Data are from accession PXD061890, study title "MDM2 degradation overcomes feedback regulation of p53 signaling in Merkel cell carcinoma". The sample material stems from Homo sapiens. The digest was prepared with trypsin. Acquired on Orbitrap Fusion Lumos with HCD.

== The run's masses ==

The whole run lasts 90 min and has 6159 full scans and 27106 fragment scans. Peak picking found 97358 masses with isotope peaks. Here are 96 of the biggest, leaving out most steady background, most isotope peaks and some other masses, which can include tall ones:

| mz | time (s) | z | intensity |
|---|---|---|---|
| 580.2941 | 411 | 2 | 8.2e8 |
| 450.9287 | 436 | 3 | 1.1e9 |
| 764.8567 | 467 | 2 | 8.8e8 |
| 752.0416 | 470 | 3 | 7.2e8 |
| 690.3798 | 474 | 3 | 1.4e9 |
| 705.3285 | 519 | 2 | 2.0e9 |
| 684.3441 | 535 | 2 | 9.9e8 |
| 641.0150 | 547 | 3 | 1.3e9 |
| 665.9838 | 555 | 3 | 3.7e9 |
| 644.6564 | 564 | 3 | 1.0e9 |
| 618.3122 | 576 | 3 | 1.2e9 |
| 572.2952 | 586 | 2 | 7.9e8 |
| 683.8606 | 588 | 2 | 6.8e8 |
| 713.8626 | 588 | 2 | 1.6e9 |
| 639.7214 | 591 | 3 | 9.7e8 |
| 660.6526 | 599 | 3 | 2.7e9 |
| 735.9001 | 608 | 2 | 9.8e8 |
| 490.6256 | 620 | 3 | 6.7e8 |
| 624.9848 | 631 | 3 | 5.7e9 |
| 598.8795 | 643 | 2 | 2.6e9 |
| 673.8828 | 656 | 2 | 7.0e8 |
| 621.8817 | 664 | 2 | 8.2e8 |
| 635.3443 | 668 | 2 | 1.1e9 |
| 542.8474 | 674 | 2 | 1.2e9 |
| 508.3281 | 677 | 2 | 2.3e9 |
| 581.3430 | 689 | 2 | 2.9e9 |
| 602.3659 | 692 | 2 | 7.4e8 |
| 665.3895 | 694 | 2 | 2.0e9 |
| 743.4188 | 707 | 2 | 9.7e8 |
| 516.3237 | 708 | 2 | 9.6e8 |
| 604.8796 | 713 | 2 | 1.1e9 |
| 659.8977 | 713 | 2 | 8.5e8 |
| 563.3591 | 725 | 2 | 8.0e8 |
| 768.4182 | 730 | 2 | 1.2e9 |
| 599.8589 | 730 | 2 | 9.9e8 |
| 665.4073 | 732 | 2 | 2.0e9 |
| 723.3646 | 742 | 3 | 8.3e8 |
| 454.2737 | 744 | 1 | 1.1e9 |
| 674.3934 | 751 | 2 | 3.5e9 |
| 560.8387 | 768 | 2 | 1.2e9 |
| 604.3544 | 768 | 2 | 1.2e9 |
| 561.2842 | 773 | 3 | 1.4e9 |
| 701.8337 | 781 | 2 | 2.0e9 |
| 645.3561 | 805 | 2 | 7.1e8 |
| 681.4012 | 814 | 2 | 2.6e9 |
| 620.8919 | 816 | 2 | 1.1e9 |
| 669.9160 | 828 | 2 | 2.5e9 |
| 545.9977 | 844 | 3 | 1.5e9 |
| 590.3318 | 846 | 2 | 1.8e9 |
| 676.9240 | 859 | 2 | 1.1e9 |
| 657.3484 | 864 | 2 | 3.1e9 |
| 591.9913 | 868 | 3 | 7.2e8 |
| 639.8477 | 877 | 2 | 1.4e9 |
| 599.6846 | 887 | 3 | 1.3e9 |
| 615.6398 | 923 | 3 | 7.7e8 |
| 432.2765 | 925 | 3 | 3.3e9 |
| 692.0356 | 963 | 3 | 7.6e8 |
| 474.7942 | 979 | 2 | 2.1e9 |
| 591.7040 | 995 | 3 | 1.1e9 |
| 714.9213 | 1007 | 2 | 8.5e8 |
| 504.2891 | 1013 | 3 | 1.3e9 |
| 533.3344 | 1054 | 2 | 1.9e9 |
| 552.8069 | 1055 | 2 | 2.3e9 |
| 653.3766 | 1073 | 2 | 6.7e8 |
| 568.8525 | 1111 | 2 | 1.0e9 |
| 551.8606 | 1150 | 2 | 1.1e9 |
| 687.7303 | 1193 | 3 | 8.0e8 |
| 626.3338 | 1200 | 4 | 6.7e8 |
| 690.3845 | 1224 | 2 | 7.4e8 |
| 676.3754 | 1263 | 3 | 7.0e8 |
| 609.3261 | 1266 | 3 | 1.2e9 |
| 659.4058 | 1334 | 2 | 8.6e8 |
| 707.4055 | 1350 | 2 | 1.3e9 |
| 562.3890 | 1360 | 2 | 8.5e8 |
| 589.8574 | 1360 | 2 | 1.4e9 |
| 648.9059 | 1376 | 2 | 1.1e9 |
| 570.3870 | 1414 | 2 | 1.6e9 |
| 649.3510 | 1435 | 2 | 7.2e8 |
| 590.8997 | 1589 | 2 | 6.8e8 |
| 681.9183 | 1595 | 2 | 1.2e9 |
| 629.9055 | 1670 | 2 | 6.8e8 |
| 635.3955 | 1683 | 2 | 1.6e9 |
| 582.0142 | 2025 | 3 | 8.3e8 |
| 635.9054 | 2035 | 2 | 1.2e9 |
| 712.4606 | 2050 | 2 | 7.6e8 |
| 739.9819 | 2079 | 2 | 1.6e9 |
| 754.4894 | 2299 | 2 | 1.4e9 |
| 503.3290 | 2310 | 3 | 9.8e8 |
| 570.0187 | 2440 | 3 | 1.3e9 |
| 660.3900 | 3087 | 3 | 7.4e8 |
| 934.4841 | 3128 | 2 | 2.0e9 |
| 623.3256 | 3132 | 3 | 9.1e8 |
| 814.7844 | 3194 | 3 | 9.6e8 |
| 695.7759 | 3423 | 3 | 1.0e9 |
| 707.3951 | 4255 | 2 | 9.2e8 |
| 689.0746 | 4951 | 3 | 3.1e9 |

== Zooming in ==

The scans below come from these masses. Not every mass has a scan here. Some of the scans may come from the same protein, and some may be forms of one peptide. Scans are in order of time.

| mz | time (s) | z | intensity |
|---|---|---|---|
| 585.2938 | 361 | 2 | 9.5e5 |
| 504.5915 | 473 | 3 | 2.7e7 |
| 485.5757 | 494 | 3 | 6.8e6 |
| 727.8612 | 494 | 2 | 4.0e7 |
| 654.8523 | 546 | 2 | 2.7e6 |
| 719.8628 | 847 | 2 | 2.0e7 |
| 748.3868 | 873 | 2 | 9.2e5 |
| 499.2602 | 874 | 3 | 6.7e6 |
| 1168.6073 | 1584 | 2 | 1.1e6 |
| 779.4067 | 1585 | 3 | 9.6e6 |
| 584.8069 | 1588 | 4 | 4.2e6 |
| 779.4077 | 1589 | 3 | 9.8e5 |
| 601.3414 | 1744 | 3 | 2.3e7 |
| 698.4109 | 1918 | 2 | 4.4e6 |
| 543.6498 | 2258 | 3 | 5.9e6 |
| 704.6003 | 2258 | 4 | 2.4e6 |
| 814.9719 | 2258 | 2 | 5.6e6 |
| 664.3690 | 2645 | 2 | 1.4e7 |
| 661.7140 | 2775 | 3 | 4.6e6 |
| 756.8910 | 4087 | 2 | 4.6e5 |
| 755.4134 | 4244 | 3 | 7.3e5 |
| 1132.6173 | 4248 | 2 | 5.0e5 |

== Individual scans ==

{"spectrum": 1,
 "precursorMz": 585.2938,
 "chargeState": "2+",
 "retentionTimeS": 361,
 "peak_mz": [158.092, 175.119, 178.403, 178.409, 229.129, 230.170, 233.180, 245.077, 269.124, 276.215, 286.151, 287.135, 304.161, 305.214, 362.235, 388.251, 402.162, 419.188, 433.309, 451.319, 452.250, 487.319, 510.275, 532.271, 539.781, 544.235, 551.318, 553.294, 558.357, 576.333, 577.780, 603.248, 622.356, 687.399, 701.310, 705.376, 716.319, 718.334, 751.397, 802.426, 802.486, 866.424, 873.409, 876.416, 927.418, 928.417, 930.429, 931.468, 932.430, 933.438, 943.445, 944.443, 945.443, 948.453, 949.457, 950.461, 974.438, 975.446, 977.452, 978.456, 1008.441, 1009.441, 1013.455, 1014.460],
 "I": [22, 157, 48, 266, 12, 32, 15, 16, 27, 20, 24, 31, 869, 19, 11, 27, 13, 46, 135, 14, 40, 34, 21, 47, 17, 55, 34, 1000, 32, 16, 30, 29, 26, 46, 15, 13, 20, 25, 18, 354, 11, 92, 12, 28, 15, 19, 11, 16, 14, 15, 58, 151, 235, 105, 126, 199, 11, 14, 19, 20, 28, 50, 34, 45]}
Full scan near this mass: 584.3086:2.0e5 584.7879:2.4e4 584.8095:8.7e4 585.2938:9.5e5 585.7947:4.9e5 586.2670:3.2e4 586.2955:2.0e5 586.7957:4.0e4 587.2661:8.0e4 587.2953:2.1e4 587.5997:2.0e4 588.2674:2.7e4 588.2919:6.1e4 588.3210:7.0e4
Potential peptides:
- (tmtpro)-M(ox)VAEDER (prob. 99%)
Protein: Protein MON2 homolog (MON2, Q7Z3U7)
Annotation:
m/z 553.294: parent-CH4SO++
m/z 304.161: y2
m/z 802.426: b5-CH4SO
m/z 175.119: y1
m/z 866.424: b5
m/z 687.399: b4-CH4SO
m/z 419.188: y3
m/z 452.250: b1
m/z 551.318: b2
m/z 487.319: b2-CH4SO
m/z 558.357: b3-CH4SO
m/z 287.135: y2-NH3
m/z 622.356: b3
m/z 718.334: y6
m/z 286.151: y2-H2O
m/z 158.092: y1-NH3
m/z 978.456: b6-H2O isotope
m/z 977.452: b6-H2O
m/z 305.214: whole tag
m/z 751.397: b4
m/z 931.468: b6-CH4SO
m/z 701.310: y6-NH3
m/z 402.162: y3-NH3

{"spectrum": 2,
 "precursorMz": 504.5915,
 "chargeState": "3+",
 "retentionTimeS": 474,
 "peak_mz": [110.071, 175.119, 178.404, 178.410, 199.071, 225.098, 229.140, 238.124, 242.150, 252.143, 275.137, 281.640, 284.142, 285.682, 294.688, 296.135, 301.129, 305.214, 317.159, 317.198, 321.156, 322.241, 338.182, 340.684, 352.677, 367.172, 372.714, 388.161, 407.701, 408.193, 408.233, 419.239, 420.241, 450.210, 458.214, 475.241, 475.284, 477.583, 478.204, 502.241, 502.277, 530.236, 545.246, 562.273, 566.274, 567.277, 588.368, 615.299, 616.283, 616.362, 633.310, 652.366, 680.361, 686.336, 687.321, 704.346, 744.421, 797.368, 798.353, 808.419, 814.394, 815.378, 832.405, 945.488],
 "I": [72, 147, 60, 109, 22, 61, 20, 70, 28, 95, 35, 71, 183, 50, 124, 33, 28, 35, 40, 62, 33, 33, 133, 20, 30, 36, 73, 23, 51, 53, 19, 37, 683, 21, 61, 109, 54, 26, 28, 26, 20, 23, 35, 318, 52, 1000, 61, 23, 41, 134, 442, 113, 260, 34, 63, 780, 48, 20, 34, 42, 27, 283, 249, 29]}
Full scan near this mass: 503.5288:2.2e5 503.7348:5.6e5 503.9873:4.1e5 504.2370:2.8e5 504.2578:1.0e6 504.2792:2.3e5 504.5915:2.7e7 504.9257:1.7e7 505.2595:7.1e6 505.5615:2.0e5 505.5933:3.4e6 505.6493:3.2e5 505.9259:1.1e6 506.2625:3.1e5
Potential peptides:
- (tmtpro)-DM(ox)LQAASHYR (prob. 99%)
Protein: Nuclear pore complex protein Nup133 (NUP133, Q8WUM0)
Annotation:
m/z 567.277: b2
m/z 704.346: y6
m/z 420.241: b1
m/z 633.310: y5
m/z 562.273: y4
m/z 815.378: y7-NH3
m/z 680.361: b3
m/z 832.405: y7
m/z 175.119: y1
m/z 616.362: b3-CH4SO
m/z 338.182: y2
m/z 652.366: a3
m/z 475.241: y3
m/z 110.071: imm(H)
m/z 281.640: y4++
m/z 238.124: y3++
m/z 687.321: y6-NH3
m/z 458.214: y3-NH3
m/z 225.098: int SH
m/z 408.193: y7-NH3++
m/z 407.701: y7-H2O++
m/z 744.421: b4-CH4SO
m/z 808.419: b4
m/z 616.283: y5-NH3
m/z 317.159: y5++
m/z 367.172: int AASH
m/z 305.214: whole tag
m/z 545.246: y4-NH3
m/z 686.336: y6-H2O
m/z 296.135: int ASH
m/z 321.156: y2-NH3
m/z 352.677: y6++
m/z 945.488: y8
m/z 242.150: int LQ
m/z 301.129: int HY
m/z 814.394: y7-H2O
m/z 615.299: y5-H2O
m/z 388.161: int SHY

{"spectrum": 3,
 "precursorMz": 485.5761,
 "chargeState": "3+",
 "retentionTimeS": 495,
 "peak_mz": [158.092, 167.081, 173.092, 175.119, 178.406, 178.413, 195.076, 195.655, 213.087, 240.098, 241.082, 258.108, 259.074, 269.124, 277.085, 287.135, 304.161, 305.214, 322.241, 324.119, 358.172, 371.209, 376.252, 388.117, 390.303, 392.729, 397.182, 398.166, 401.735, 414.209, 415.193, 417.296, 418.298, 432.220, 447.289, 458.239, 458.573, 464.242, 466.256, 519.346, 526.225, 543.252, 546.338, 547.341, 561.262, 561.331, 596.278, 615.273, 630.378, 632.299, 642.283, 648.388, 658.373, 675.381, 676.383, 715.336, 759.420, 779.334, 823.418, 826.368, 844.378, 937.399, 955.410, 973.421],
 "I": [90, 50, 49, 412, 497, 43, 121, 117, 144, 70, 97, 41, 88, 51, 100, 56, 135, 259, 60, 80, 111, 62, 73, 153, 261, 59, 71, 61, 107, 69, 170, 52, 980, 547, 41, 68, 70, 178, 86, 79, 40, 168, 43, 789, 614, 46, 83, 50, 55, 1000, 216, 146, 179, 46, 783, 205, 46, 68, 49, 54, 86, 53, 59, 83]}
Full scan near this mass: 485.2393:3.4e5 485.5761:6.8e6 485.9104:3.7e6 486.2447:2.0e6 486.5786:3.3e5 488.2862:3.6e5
Potential peptides:
- (tmtpro)-IEEM(ox)AEQER (prob. 99%)
Protein: Nuclear pore complex protein Nup133 (NUP133, Q8WUM0)
Annotation:
m/z 632.299: y5
m/z 418.298: b1
m/z 547.341: b2
m/z 676.383: b3
m/z 561.262: y4
m/z 432.220: y3
m/z 175.119: y1
m/z 390.303: a1
m/z 305.214: whole tag
m/z 715.336: y6-CH4SO
m/z 658.373: b3-H2O
m/z 464.242: parent-CH4SO+++
m/z 415.193: y3-NH3
m/z 543.252: y4-H2O
m/z 648.388: a3
m/z 304.161: y2
m/z 277.085: int EM(ox)
m/z 158.092: y1-NH3
m/z 259.074: int EM(ox)-H2O
m/z 844.378: y7-CH4SO
m/z 973.421: y8-CH4SO
m/z 519.346: a2
m/z 240.098: int EQ-H2O
m/z 414.209: y3-H2O
m/z 779.334: y6
m/z 287.135: y2-NH3
m/z 615.273: y5-NH3
m/z 823.418: b4
m/z 759.420: b4-CH4SO
m/z 258.108: int EQ

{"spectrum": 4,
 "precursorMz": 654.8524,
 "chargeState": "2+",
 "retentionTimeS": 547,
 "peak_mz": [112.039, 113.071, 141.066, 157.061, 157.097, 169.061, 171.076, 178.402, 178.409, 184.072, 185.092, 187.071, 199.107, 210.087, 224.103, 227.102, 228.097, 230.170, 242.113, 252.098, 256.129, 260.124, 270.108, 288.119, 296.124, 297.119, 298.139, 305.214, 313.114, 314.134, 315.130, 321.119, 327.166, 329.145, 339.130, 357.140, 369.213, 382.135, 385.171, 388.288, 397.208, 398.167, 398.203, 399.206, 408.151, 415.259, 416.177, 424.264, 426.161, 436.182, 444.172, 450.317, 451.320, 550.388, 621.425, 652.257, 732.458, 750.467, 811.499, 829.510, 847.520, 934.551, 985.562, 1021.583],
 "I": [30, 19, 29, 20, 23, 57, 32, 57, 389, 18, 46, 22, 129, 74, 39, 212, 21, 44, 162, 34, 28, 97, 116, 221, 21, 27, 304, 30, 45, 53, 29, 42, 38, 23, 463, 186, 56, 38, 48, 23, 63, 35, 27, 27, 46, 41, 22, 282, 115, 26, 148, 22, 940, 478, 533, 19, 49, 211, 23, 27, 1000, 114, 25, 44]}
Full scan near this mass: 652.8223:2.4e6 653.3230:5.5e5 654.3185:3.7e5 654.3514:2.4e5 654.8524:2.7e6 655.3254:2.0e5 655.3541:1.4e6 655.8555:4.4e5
Potential peptides:
- (ac)-SGTSSPEAVK(tmtpro) (prob. 99%)
Protein: Protein MON2 homolog (MON2, Q7Z3U7)
Annotation:
m/z 847.520: y5
m/z 451.320: y1
m/z 621.425: y3
m/z 550.388: y2
m/z 298.139: int PEA
m/z 424.264: y5++
m/z 288.119: b3
m/z 227.102: int PE
m/z 750.467: y4
m/z 357.140: b4-H2O
m/z 444.172: b5-H2O
m/z 199.107: int PE-CO
m/z 270.108: b3-H2O
m/z 934.551: y6
m/z 260.124: a3
m/z 397.208: int PEAV
m/z 169.061: b2-H2O
m/z 314.134: int SPE
m/z 732.458: y4-H2O
m/z 385.171: int SPEA
m/z 185.092: int SP
m/z 1021.583: y7
m/z 415.259: y5-H2O++
m/z 305.214: whole tag
m/z 829.510: y5-H2O
m/z 157.097: int SP-CO
m/z 187.071: b2
m/z 296.124: int SPE-H2O

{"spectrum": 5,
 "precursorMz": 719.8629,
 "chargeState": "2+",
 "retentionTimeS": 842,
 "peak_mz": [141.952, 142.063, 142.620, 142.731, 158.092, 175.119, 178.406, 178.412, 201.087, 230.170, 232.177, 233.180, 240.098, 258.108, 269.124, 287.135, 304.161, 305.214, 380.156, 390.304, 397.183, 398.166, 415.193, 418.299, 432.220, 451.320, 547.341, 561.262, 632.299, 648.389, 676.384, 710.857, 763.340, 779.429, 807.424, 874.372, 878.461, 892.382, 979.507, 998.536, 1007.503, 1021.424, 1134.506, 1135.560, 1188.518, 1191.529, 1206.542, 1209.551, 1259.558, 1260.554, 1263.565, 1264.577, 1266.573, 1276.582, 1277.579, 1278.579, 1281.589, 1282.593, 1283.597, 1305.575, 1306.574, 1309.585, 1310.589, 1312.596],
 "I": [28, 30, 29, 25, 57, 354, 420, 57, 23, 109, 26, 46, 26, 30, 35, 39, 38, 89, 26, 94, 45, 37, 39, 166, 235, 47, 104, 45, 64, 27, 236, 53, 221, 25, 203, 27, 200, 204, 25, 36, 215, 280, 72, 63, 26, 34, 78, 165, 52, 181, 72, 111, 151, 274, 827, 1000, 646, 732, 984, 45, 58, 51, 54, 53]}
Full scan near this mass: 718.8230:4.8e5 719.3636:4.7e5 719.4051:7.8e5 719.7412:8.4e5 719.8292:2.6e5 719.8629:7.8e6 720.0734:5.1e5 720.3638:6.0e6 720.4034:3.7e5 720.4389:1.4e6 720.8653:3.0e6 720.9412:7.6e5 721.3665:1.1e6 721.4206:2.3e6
Relative to scan 3, the neutral mass is about 16.00 Da lighter. Recurring here: scan 3's b1, b2, b3, y1, y2, y3, y4 and y5. Moved by the same mass: scan 3's b4 to 807.424, y6 to 763.340.
Potential peptides:
- (tmtpro)-IEEMAEQER (prob. 99%)
Protein: Nuclear pore complex protein Nup133 (NUP133, Q8WUM0)
Annotation:
m/z 175.119: y1
m/z 1021.424: y8
m/z 676.384: b3
m/z 432.220: y3
m/z 763.340: y6
m/z 1007.503: b6
m/z 892.382: y7
m/z 807.424: b4
m/z 878.461: b5
m/z 418.299: b1
m/z 547.341: b2
m/z 390.304: a1
m/z 305.214: whole tag
m/z 632.299: y5
m/z 1135.560: b7
m/z 158.092: y1-NH3
m/z 710.857: parent-H2O++
m/z 561.262: y4
m/z 287.135: y2-NH3
m/z 415.193: y3-NH3
m/z 304.161: y2
m/z 874.372: y7-H2O
m/z 648.389: a3
m/z 779.429: a4
m/z 979.507: a6

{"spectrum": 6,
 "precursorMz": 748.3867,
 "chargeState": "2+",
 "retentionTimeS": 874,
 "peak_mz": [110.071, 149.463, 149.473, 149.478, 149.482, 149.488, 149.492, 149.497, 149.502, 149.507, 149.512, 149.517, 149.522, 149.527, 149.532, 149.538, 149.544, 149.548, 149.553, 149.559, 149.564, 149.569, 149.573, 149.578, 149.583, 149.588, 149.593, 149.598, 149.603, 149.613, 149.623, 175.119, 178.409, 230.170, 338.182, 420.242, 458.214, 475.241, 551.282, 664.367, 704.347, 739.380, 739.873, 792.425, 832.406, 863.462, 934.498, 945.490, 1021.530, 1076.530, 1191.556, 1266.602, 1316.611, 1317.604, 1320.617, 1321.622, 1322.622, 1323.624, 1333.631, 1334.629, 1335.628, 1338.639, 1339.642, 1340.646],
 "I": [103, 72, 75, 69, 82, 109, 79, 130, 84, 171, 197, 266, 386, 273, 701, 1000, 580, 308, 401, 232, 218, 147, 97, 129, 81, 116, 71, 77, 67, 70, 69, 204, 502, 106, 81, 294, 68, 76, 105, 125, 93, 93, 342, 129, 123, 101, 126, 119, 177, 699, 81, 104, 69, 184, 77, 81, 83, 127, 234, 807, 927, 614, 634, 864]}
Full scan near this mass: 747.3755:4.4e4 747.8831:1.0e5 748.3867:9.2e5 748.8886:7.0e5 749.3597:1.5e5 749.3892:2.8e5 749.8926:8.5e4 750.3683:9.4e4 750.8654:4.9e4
Compared with scan 2, the neutral mass is about 15.99 Da lighter. Shared peaks include scan 2's b1, y1, y2, y3, y6, y7 and y8. Shifted by that mass: scan 2's b2 to 551.282, b3 to 664.367, b4 to 792.425.
Potential peptides:
- (tmtpro)-DMLQAASHYR (prob. 99%)
Protein: Nuclear pore complex protein Nup133 (NUP133, Q8WUM0)
Annotation:
m/z 1076.530: y9
m/z 739.873: parent-NH3++
m/z 420.242: b1
m/z 175.119: y1
m/z 1021.530: b7
m/z 792.425: b4
m/z 934.498: b6
m/z 664.367: b3
m/z 832.406: y7
m/z 945.490: y8
m/z 551.282: b2
m/z 110.071: imm(H)
m/z 863.462: b5
m/z 739.380: parent-H2O++
m/z 704.347: y6
m/z 338.182: y2
m/z 475.241: y3
m/z 458.214: y3-NH3

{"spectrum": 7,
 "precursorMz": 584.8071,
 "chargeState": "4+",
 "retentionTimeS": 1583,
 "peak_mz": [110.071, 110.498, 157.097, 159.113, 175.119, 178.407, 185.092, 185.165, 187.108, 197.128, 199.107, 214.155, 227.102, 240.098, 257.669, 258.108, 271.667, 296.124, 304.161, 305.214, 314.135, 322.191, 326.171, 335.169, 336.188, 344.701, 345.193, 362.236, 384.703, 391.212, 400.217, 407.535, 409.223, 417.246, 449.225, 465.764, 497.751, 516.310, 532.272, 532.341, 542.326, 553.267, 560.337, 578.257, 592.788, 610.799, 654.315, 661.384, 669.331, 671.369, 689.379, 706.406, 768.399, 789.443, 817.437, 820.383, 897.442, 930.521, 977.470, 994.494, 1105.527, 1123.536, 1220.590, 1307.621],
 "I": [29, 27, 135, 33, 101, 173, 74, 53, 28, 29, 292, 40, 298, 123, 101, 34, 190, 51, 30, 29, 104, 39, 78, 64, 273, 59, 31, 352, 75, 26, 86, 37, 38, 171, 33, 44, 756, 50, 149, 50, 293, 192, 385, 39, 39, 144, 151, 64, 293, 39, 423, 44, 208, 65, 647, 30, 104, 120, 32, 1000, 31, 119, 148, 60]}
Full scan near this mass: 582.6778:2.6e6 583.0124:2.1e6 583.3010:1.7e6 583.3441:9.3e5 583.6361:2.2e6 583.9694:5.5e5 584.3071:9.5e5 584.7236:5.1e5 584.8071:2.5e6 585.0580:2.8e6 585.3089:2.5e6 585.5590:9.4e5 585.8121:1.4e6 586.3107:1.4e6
Potential peptides:
- (tmtpro)-GPTEQLVSPEPEVHDIER (prob. 99%)
Protein: Protein phosphatase 1A (PPM1A, P35813)
Annotation:
m/z 994.494: y8
m/z 497.751: y8++
m/z 817.437: b5
m/z 689.379: b4
m/z 560.337: b3
m/z 362.236: b1
m/z 227.102: int PE
m/z 542.326: b3-H2O
m/z 669.331: y5
m/z 199.107: int PT
m/z 768.399: y6
m/z 553.267: y9-H2O++
m/z 417.246: y3
m/z 654.315: y11++
m/z 532.272: y4
m/z 1220.590: y10
m/z 610.799: y10++
m/z 157.097: int SP-CO
m/z 240.098: int EQ-H2O
m/z 930.521: b6
m/z 1123.536: y9
m/z 897.442: y7
m/z 314.135: int SPE
m/z 175.119: y1
m/z 400.217: y3-NH3
m/z 326.171: int PEV
m/z 384.703: y6++
m/z 185.092: int SP
m/z 789.443: a5
m/z 661.384: a4
m/z 335.169: y5++
m/z 1307.621: y11
m/z 296.124: int SPE-H2O
m/z 532.341: a3
m/z 671.369: b4-H2O
m/z 578.257: int PEVHD
m/z 407.535: y10+++
m/z 258.108: int EQ
m/z 449.225: y7++
m/z 159.113: int VS-CO
m/z 977.470: y8-NH3
m/z 1105.527: y9-H2O
m/z 304.161: y2
m/z 110.071: imm(H)
m/z 305.214: whole tag
m/z 187.108: int VS

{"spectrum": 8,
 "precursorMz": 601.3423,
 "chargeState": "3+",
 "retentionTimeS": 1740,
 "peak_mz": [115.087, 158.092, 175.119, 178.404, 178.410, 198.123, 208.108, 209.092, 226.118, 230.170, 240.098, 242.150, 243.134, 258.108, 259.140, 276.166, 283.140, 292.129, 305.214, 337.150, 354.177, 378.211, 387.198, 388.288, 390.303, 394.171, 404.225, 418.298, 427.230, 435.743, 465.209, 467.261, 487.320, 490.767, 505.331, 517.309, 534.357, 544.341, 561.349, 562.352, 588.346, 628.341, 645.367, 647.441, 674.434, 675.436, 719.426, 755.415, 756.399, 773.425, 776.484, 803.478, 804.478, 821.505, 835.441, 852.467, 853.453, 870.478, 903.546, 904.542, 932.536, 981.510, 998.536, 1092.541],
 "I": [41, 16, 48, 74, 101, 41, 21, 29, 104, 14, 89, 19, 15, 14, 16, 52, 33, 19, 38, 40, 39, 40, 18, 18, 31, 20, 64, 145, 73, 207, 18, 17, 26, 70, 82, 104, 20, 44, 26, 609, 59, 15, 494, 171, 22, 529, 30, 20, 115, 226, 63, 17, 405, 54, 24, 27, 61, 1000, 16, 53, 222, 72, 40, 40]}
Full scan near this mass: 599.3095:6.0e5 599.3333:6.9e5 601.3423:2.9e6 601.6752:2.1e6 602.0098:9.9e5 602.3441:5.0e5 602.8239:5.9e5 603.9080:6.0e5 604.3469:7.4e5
Potential peptides:
- (tmtpro)-LSGLEQPQGALQTR (prob. 99%)
Protein: WD repeat-containing protein 74 (WDR74, Q6RFH5)
Annotation:
m/z 870.478: y8
m/z 562.352: b3
m/z 675.436: b4
m/z 645.367: y6
m/z 804.478: b5
m/z 773.425: y7
m/z 932.536: b6
m/z 435.743: y8++
m/z 647.441: a4
m/z 418.298: b1
m/z 756.399: y7-NH3
m/z 517.309: y4
m/z 226.118: int QP
m/z 240.098: int EQ-H2O
m/z 505.331: b2
m/z 427.230: y8-NH3++
m/z 981.510: y9-NH3
m/z 490.767: y9-H2O++
m/z 404.225: y3
m/z 776.484: a5
m/z 853.453: y8-NH3
m/z 588.346: y5
m/z 904.542: a6
m/z 276.166: y2
m/z 175.119: y1
m/z 544.341: b3-H2O
m/z 198.123: int QP-CO
m/z 998.536: y9
m/z 378.211: y7-H2O++
m/z 354.177: int QPQ
m/z 305.214: whole tag
m/z 283.140: int PQG
m/z 390.303: a1
m/z 852.467: y8-H2O
m/z 487.320: b2-H2O
m/z 534.357: a3
m/z 755.415: y7-H2O
m/z 242.150: int LQ
m/z 387.198: y3-NH3
m/z 467.261: int PQGAL
m/z 259.140: y2-NH3
m/z 158.092: y1-NH3
m/z 243.134: int LE
m/z 628.341: y6-NH3
m/z 258.108: int EQ

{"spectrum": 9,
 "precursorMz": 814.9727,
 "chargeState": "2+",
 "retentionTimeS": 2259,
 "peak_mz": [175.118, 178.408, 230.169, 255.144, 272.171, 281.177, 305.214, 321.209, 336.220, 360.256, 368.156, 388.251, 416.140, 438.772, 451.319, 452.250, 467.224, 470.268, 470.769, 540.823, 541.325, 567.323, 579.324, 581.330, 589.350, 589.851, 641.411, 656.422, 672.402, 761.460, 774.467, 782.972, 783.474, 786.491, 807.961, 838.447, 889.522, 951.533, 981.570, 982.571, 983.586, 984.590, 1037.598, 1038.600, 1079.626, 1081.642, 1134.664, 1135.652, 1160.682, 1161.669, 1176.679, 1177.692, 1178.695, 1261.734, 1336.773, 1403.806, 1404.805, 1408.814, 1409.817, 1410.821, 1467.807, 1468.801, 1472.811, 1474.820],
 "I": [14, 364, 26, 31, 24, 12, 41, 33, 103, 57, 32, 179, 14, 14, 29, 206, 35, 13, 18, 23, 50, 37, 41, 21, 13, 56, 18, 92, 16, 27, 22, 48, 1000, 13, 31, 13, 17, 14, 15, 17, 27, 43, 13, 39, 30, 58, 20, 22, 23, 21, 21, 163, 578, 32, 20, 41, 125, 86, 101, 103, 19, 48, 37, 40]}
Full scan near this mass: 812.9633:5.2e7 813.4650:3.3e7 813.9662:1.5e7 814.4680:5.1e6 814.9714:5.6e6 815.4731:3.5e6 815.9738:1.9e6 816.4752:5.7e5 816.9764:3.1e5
Potential peptides:
- (tmtpro)-M(ox)PPPTILSTVPR (prob. 90%)
Protein: INO80 complex subunit E (INO80E, Q8NBZ0)
Annotation:
m/z 452.250: b1
m/z 1177.692: y11
m/z 782.972: parent-CH4SO++
m/z 305.214: whole tag
m/z 255.144: y2-NH3
m/z 983.586: y9
m/z 272.171: y2
m/z 540.823: y10++
m/z 672.402: y6
m/z 175.118: y1
m/z 589.350: y11++

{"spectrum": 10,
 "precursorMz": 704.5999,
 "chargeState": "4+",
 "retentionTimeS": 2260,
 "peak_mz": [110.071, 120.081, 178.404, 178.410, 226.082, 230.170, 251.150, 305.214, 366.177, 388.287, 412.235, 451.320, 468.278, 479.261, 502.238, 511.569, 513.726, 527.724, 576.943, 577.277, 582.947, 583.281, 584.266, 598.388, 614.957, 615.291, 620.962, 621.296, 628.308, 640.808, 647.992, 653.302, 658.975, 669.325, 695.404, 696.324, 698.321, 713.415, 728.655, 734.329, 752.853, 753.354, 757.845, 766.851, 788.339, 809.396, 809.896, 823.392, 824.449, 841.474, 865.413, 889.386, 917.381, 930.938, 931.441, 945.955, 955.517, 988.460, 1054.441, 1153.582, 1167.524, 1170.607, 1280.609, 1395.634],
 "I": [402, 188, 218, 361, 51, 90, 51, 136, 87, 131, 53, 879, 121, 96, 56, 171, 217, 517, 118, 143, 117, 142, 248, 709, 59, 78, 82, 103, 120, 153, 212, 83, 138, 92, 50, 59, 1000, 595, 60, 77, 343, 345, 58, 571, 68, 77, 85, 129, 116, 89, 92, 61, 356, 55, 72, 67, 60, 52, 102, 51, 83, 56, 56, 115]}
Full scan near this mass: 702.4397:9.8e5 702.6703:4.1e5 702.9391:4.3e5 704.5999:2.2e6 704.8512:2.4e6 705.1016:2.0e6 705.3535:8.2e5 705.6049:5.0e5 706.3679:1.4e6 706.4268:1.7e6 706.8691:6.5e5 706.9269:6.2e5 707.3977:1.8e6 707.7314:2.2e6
Potential peptides:
- (tmtpro)-YC(cam)C(cam)EHLLDHITNNQDFK(tmtpro) (prob. 99%)
Protein: Protein phosphatase 1A (PPM1A, P35813)
Annotation:
m/z 698.321: b8++
m/z 451.320: y1
m/z 598.388: y2
m/z 713.415: y3
m/z 766.851: b9++
m/z 527.724: b5++
m/z 110.071: imm(H)
m/z 917.381: b4
m/z 584.266: b6++
m/z 120.081: imm(F)
m/z 511.569: b9+++
m/z 640.808: b7++
m/z 583.281: b11+++ isotope
m/z 658.975: b13+++
m/z 305.214: whole tag
m/z 823.392: b10++
m/z 468.278: b1
m/z 628.308: b2
m/z 582.947: b11+++
m/z 824.449: y4-NH3
m/z 1395.634: b8
m/z 621.296: b12+++ isotope
m/z 1054.441: b5
m/z 479.261: int HLLD
m/z 841.474: y4
m/z 366.177: int LDH
m/z 1167.524: b6
m/z 620.962: b12+++
m/z 931.441: b12++ isotope
m/z 788.339: b3
m/z 889.386: a4
m/z 955.517: y5
m/z 757.845: b9-H2O++
m/z 1170.607: y7
m/z 1280.609: b7
m/z 930.938: b12++
m/z 412.235: y4-H2O++
m/z 251.150: int HL
m/z 1153.582: y7-NH3
m/z 695.404: y3-H2O

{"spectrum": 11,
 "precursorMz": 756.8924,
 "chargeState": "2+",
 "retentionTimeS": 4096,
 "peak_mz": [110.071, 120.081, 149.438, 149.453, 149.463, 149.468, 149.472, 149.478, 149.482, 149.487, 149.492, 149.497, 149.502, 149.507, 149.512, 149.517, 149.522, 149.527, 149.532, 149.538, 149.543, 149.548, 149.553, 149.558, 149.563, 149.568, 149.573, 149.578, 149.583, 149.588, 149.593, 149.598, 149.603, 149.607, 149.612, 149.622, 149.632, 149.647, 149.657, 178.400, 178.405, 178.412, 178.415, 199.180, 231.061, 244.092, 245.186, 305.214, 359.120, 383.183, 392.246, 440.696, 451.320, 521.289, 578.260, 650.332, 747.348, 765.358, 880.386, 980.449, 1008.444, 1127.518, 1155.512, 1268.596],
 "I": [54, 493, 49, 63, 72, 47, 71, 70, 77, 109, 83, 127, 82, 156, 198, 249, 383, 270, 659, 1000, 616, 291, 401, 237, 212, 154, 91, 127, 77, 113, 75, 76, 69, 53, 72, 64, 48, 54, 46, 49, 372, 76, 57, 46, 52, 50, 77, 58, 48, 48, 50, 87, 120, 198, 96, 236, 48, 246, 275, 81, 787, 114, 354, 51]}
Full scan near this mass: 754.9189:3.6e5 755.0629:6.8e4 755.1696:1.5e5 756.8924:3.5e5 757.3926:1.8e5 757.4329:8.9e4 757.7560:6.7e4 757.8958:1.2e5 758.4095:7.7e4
Potential peptides:
- (tmtpro)-SEEDDQFIIL (prob. 99%)
Protein: Protein phosphatase 1A (PPM1A, P35813)
Annotation:
m/z 1008.444: b6
m/z 120.081: imm(F)
m/z 1155.512: b7
m/z 880.386: b5
m/z 765.358: b4
m/z 650.332: b3
m/z 521.289: b2
m/z 1127.518: a7
m/z 980.449: a6
m/z 245.186: y2
m/z 305.214: whole tag
m/z 1268.596: b8
m/z 392.246: b1
m/z 747.348: b4-H2O
m/z 359.120: int DDQ

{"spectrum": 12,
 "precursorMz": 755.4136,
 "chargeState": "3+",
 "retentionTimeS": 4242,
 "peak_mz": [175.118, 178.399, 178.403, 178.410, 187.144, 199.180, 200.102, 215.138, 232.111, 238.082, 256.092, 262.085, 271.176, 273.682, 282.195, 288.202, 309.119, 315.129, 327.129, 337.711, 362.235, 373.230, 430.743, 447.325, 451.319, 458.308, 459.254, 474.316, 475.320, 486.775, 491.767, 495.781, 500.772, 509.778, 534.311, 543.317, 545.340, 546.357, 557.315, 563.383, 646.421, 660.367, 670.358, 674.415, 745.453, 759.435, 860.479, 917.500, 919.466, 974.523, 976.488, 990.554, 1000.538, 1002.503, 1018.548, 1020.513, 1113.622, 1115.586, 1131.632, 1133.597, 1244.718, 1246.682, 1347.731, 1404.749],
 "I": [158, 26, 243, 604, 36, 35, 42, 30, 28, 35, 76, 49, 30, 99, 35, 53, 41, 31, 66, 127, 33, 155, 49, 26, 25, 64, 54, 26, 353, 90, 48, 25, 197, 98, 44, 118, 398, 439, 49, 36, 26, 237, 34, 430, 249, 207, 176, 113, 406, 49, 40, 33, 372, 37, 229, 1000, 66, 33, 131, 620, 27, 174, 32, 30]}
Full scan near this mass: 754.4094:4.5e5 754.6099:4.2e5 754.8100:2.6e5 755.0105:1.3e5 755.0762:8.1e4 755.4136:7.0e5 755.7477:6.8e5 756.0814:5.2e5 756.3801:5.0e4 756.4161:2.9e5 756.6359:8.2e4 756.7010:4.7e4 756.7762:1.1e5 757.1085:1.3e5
Potential peptides:
- (tmtpro)-GLAQADGTLITC(cam)VDSGILR (prob. 99%)
Protein: WD repeat-containing protein 74 (WDR74, Q6RFH5)
Annotation:
m/z 1020.513: y9
m/z 1133.597: y10
m/z 546.357: b3
m/z 674.415: b4
m/z 919.466: y8
m/z 545.340: y5
m/z 1000.538: b8-H2O
m/z 475.320: b2
m/z 745.453: b5
m/z 660.367: y6
m/z 1018.548: b8
m/z 759.435: y7
m/z 860.479: b6
m/z 1246.682: y11
m/z 175.118: y1
m/z 1131.632: b9
m/z 917.500: b7
m/z 1113.622: b9-H2O
m/z 458.308: y4
m/z 288.202: y2
m/z 262.085: int TC(cam)
m/z 200.102: int AQ
m/z 1002.503: y9-H2O
m/z 187.144: int TL-CO
m/z 1115.586: y10-H2O
m/z 362.235: b1
m/z 990.554: a8
m/z 1347.731: y12
m/z 315.129: int QAD
m/z 1404.749: y13
m/z 215.138: int TL
m/z 271.176: y2-NH3
m/z 1244.718: b10
m/z 447.325: a2
m/z 646.421: a4

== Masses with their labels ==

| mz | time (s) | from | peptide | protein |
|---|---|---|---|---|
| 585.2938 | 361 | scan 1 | (tmtpro)-M(ox)VAEDER | MON2 |
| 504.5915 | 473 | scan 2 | (tmtpro)-DM(ox)LQAASHYR | NUP133 |
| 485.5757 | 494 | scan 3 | (tmtpro)-IEEM(ox)AEQER | NUP133 |
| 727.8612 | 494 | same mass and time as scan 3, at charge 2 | (tmtpro)-IEEM(ox)AEQER | NUP133 |
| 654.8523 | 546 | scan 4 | (ac)-SGTSSPEAVK(tmtpro) | MON2 |
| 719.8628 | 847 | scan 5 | (tmtpro)-IEEMAEQER | NUP133 |
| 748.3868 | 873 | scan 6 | (tmtpro)-DMLQAASHYR | NUP133 |
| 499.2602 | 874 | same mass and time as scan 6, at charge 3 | (tmtpro)-DMLQAASHYR | NUP133 |
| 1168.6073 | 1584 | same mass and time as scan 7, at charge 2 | (tmtpro)-GPTEQLVSPEPEVHDIER | PPM1A |
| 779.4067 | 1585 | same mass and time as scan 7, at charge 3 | (tmtpro)-GPTEQLVSPEPEVHDIER | PPM1A |
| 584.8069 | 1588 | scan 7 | (tmtpro)-GPTEQLVSPEPEVHDIER | PPM1A |
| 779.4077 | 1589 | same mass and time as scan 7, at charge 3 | (tmtpro)-GPTEQLVSPEPEVHDIER | PPM1A |
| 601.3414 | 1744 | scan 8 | (tmtpro)-LSGLEQPQGALQTR | WDR74 |
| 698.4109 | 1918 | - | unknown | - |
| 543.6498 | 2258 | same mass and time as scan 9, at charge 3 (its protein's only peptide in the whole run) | (tmtpro)-M(ox)PPPTILSTVPR | INO80E (rests on one peptide) |
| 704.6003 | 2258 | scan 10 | (tmtpro)-YC(cam)C(cam)EHLLDHITNNQDFK(tmtpro) | PPM1A |
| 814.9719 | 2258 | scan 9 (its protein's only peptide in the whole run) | (tmtpro)-M(ox)PPPTILSTVPR | INO80E (rests on one peptide) |
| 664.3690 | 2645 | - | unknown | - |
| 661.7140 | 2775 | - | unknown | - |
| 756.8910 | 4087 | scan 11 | (tmtpro)-SEEDDQFIIL | PPM1A |
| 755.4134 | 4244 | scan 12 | (tmtpro)-GLAQADGTLITC(cam)VDSGILR | WDR74 |
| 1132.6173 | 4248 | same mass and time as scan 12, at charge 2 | (tmtpro)-GLAQADGTLITC(cam)VDSGILR | WDR74 |

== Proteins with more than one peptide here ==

- Scans 1 and 4: 2 peptides of Protein MON2 homolog (MON2, Q7Z3U7). These scans cover residues 2-11 and 180-186 of its 1717 residues.
- Scans 2, 3, 5 and 6: 2 peptides of Nuclear pore complex protein Nup133 (NUP133, Q8WUM0). These scans cover residues 734-743 and 992-1000 of its 1156 residues.
- Scans 7, 10 and 11: 3 peptides of Protein phosphatase 1A (PPM1A, P35813). These scans cover residues 70-86 and 209-236 of its 382 residues.
- Scans 8 and 12: 2 peptides of WD repeat-containing protein 74 (WDR74, Q6RFH5). These scans cover residues 92-110 and 360-373 of its 385 residues.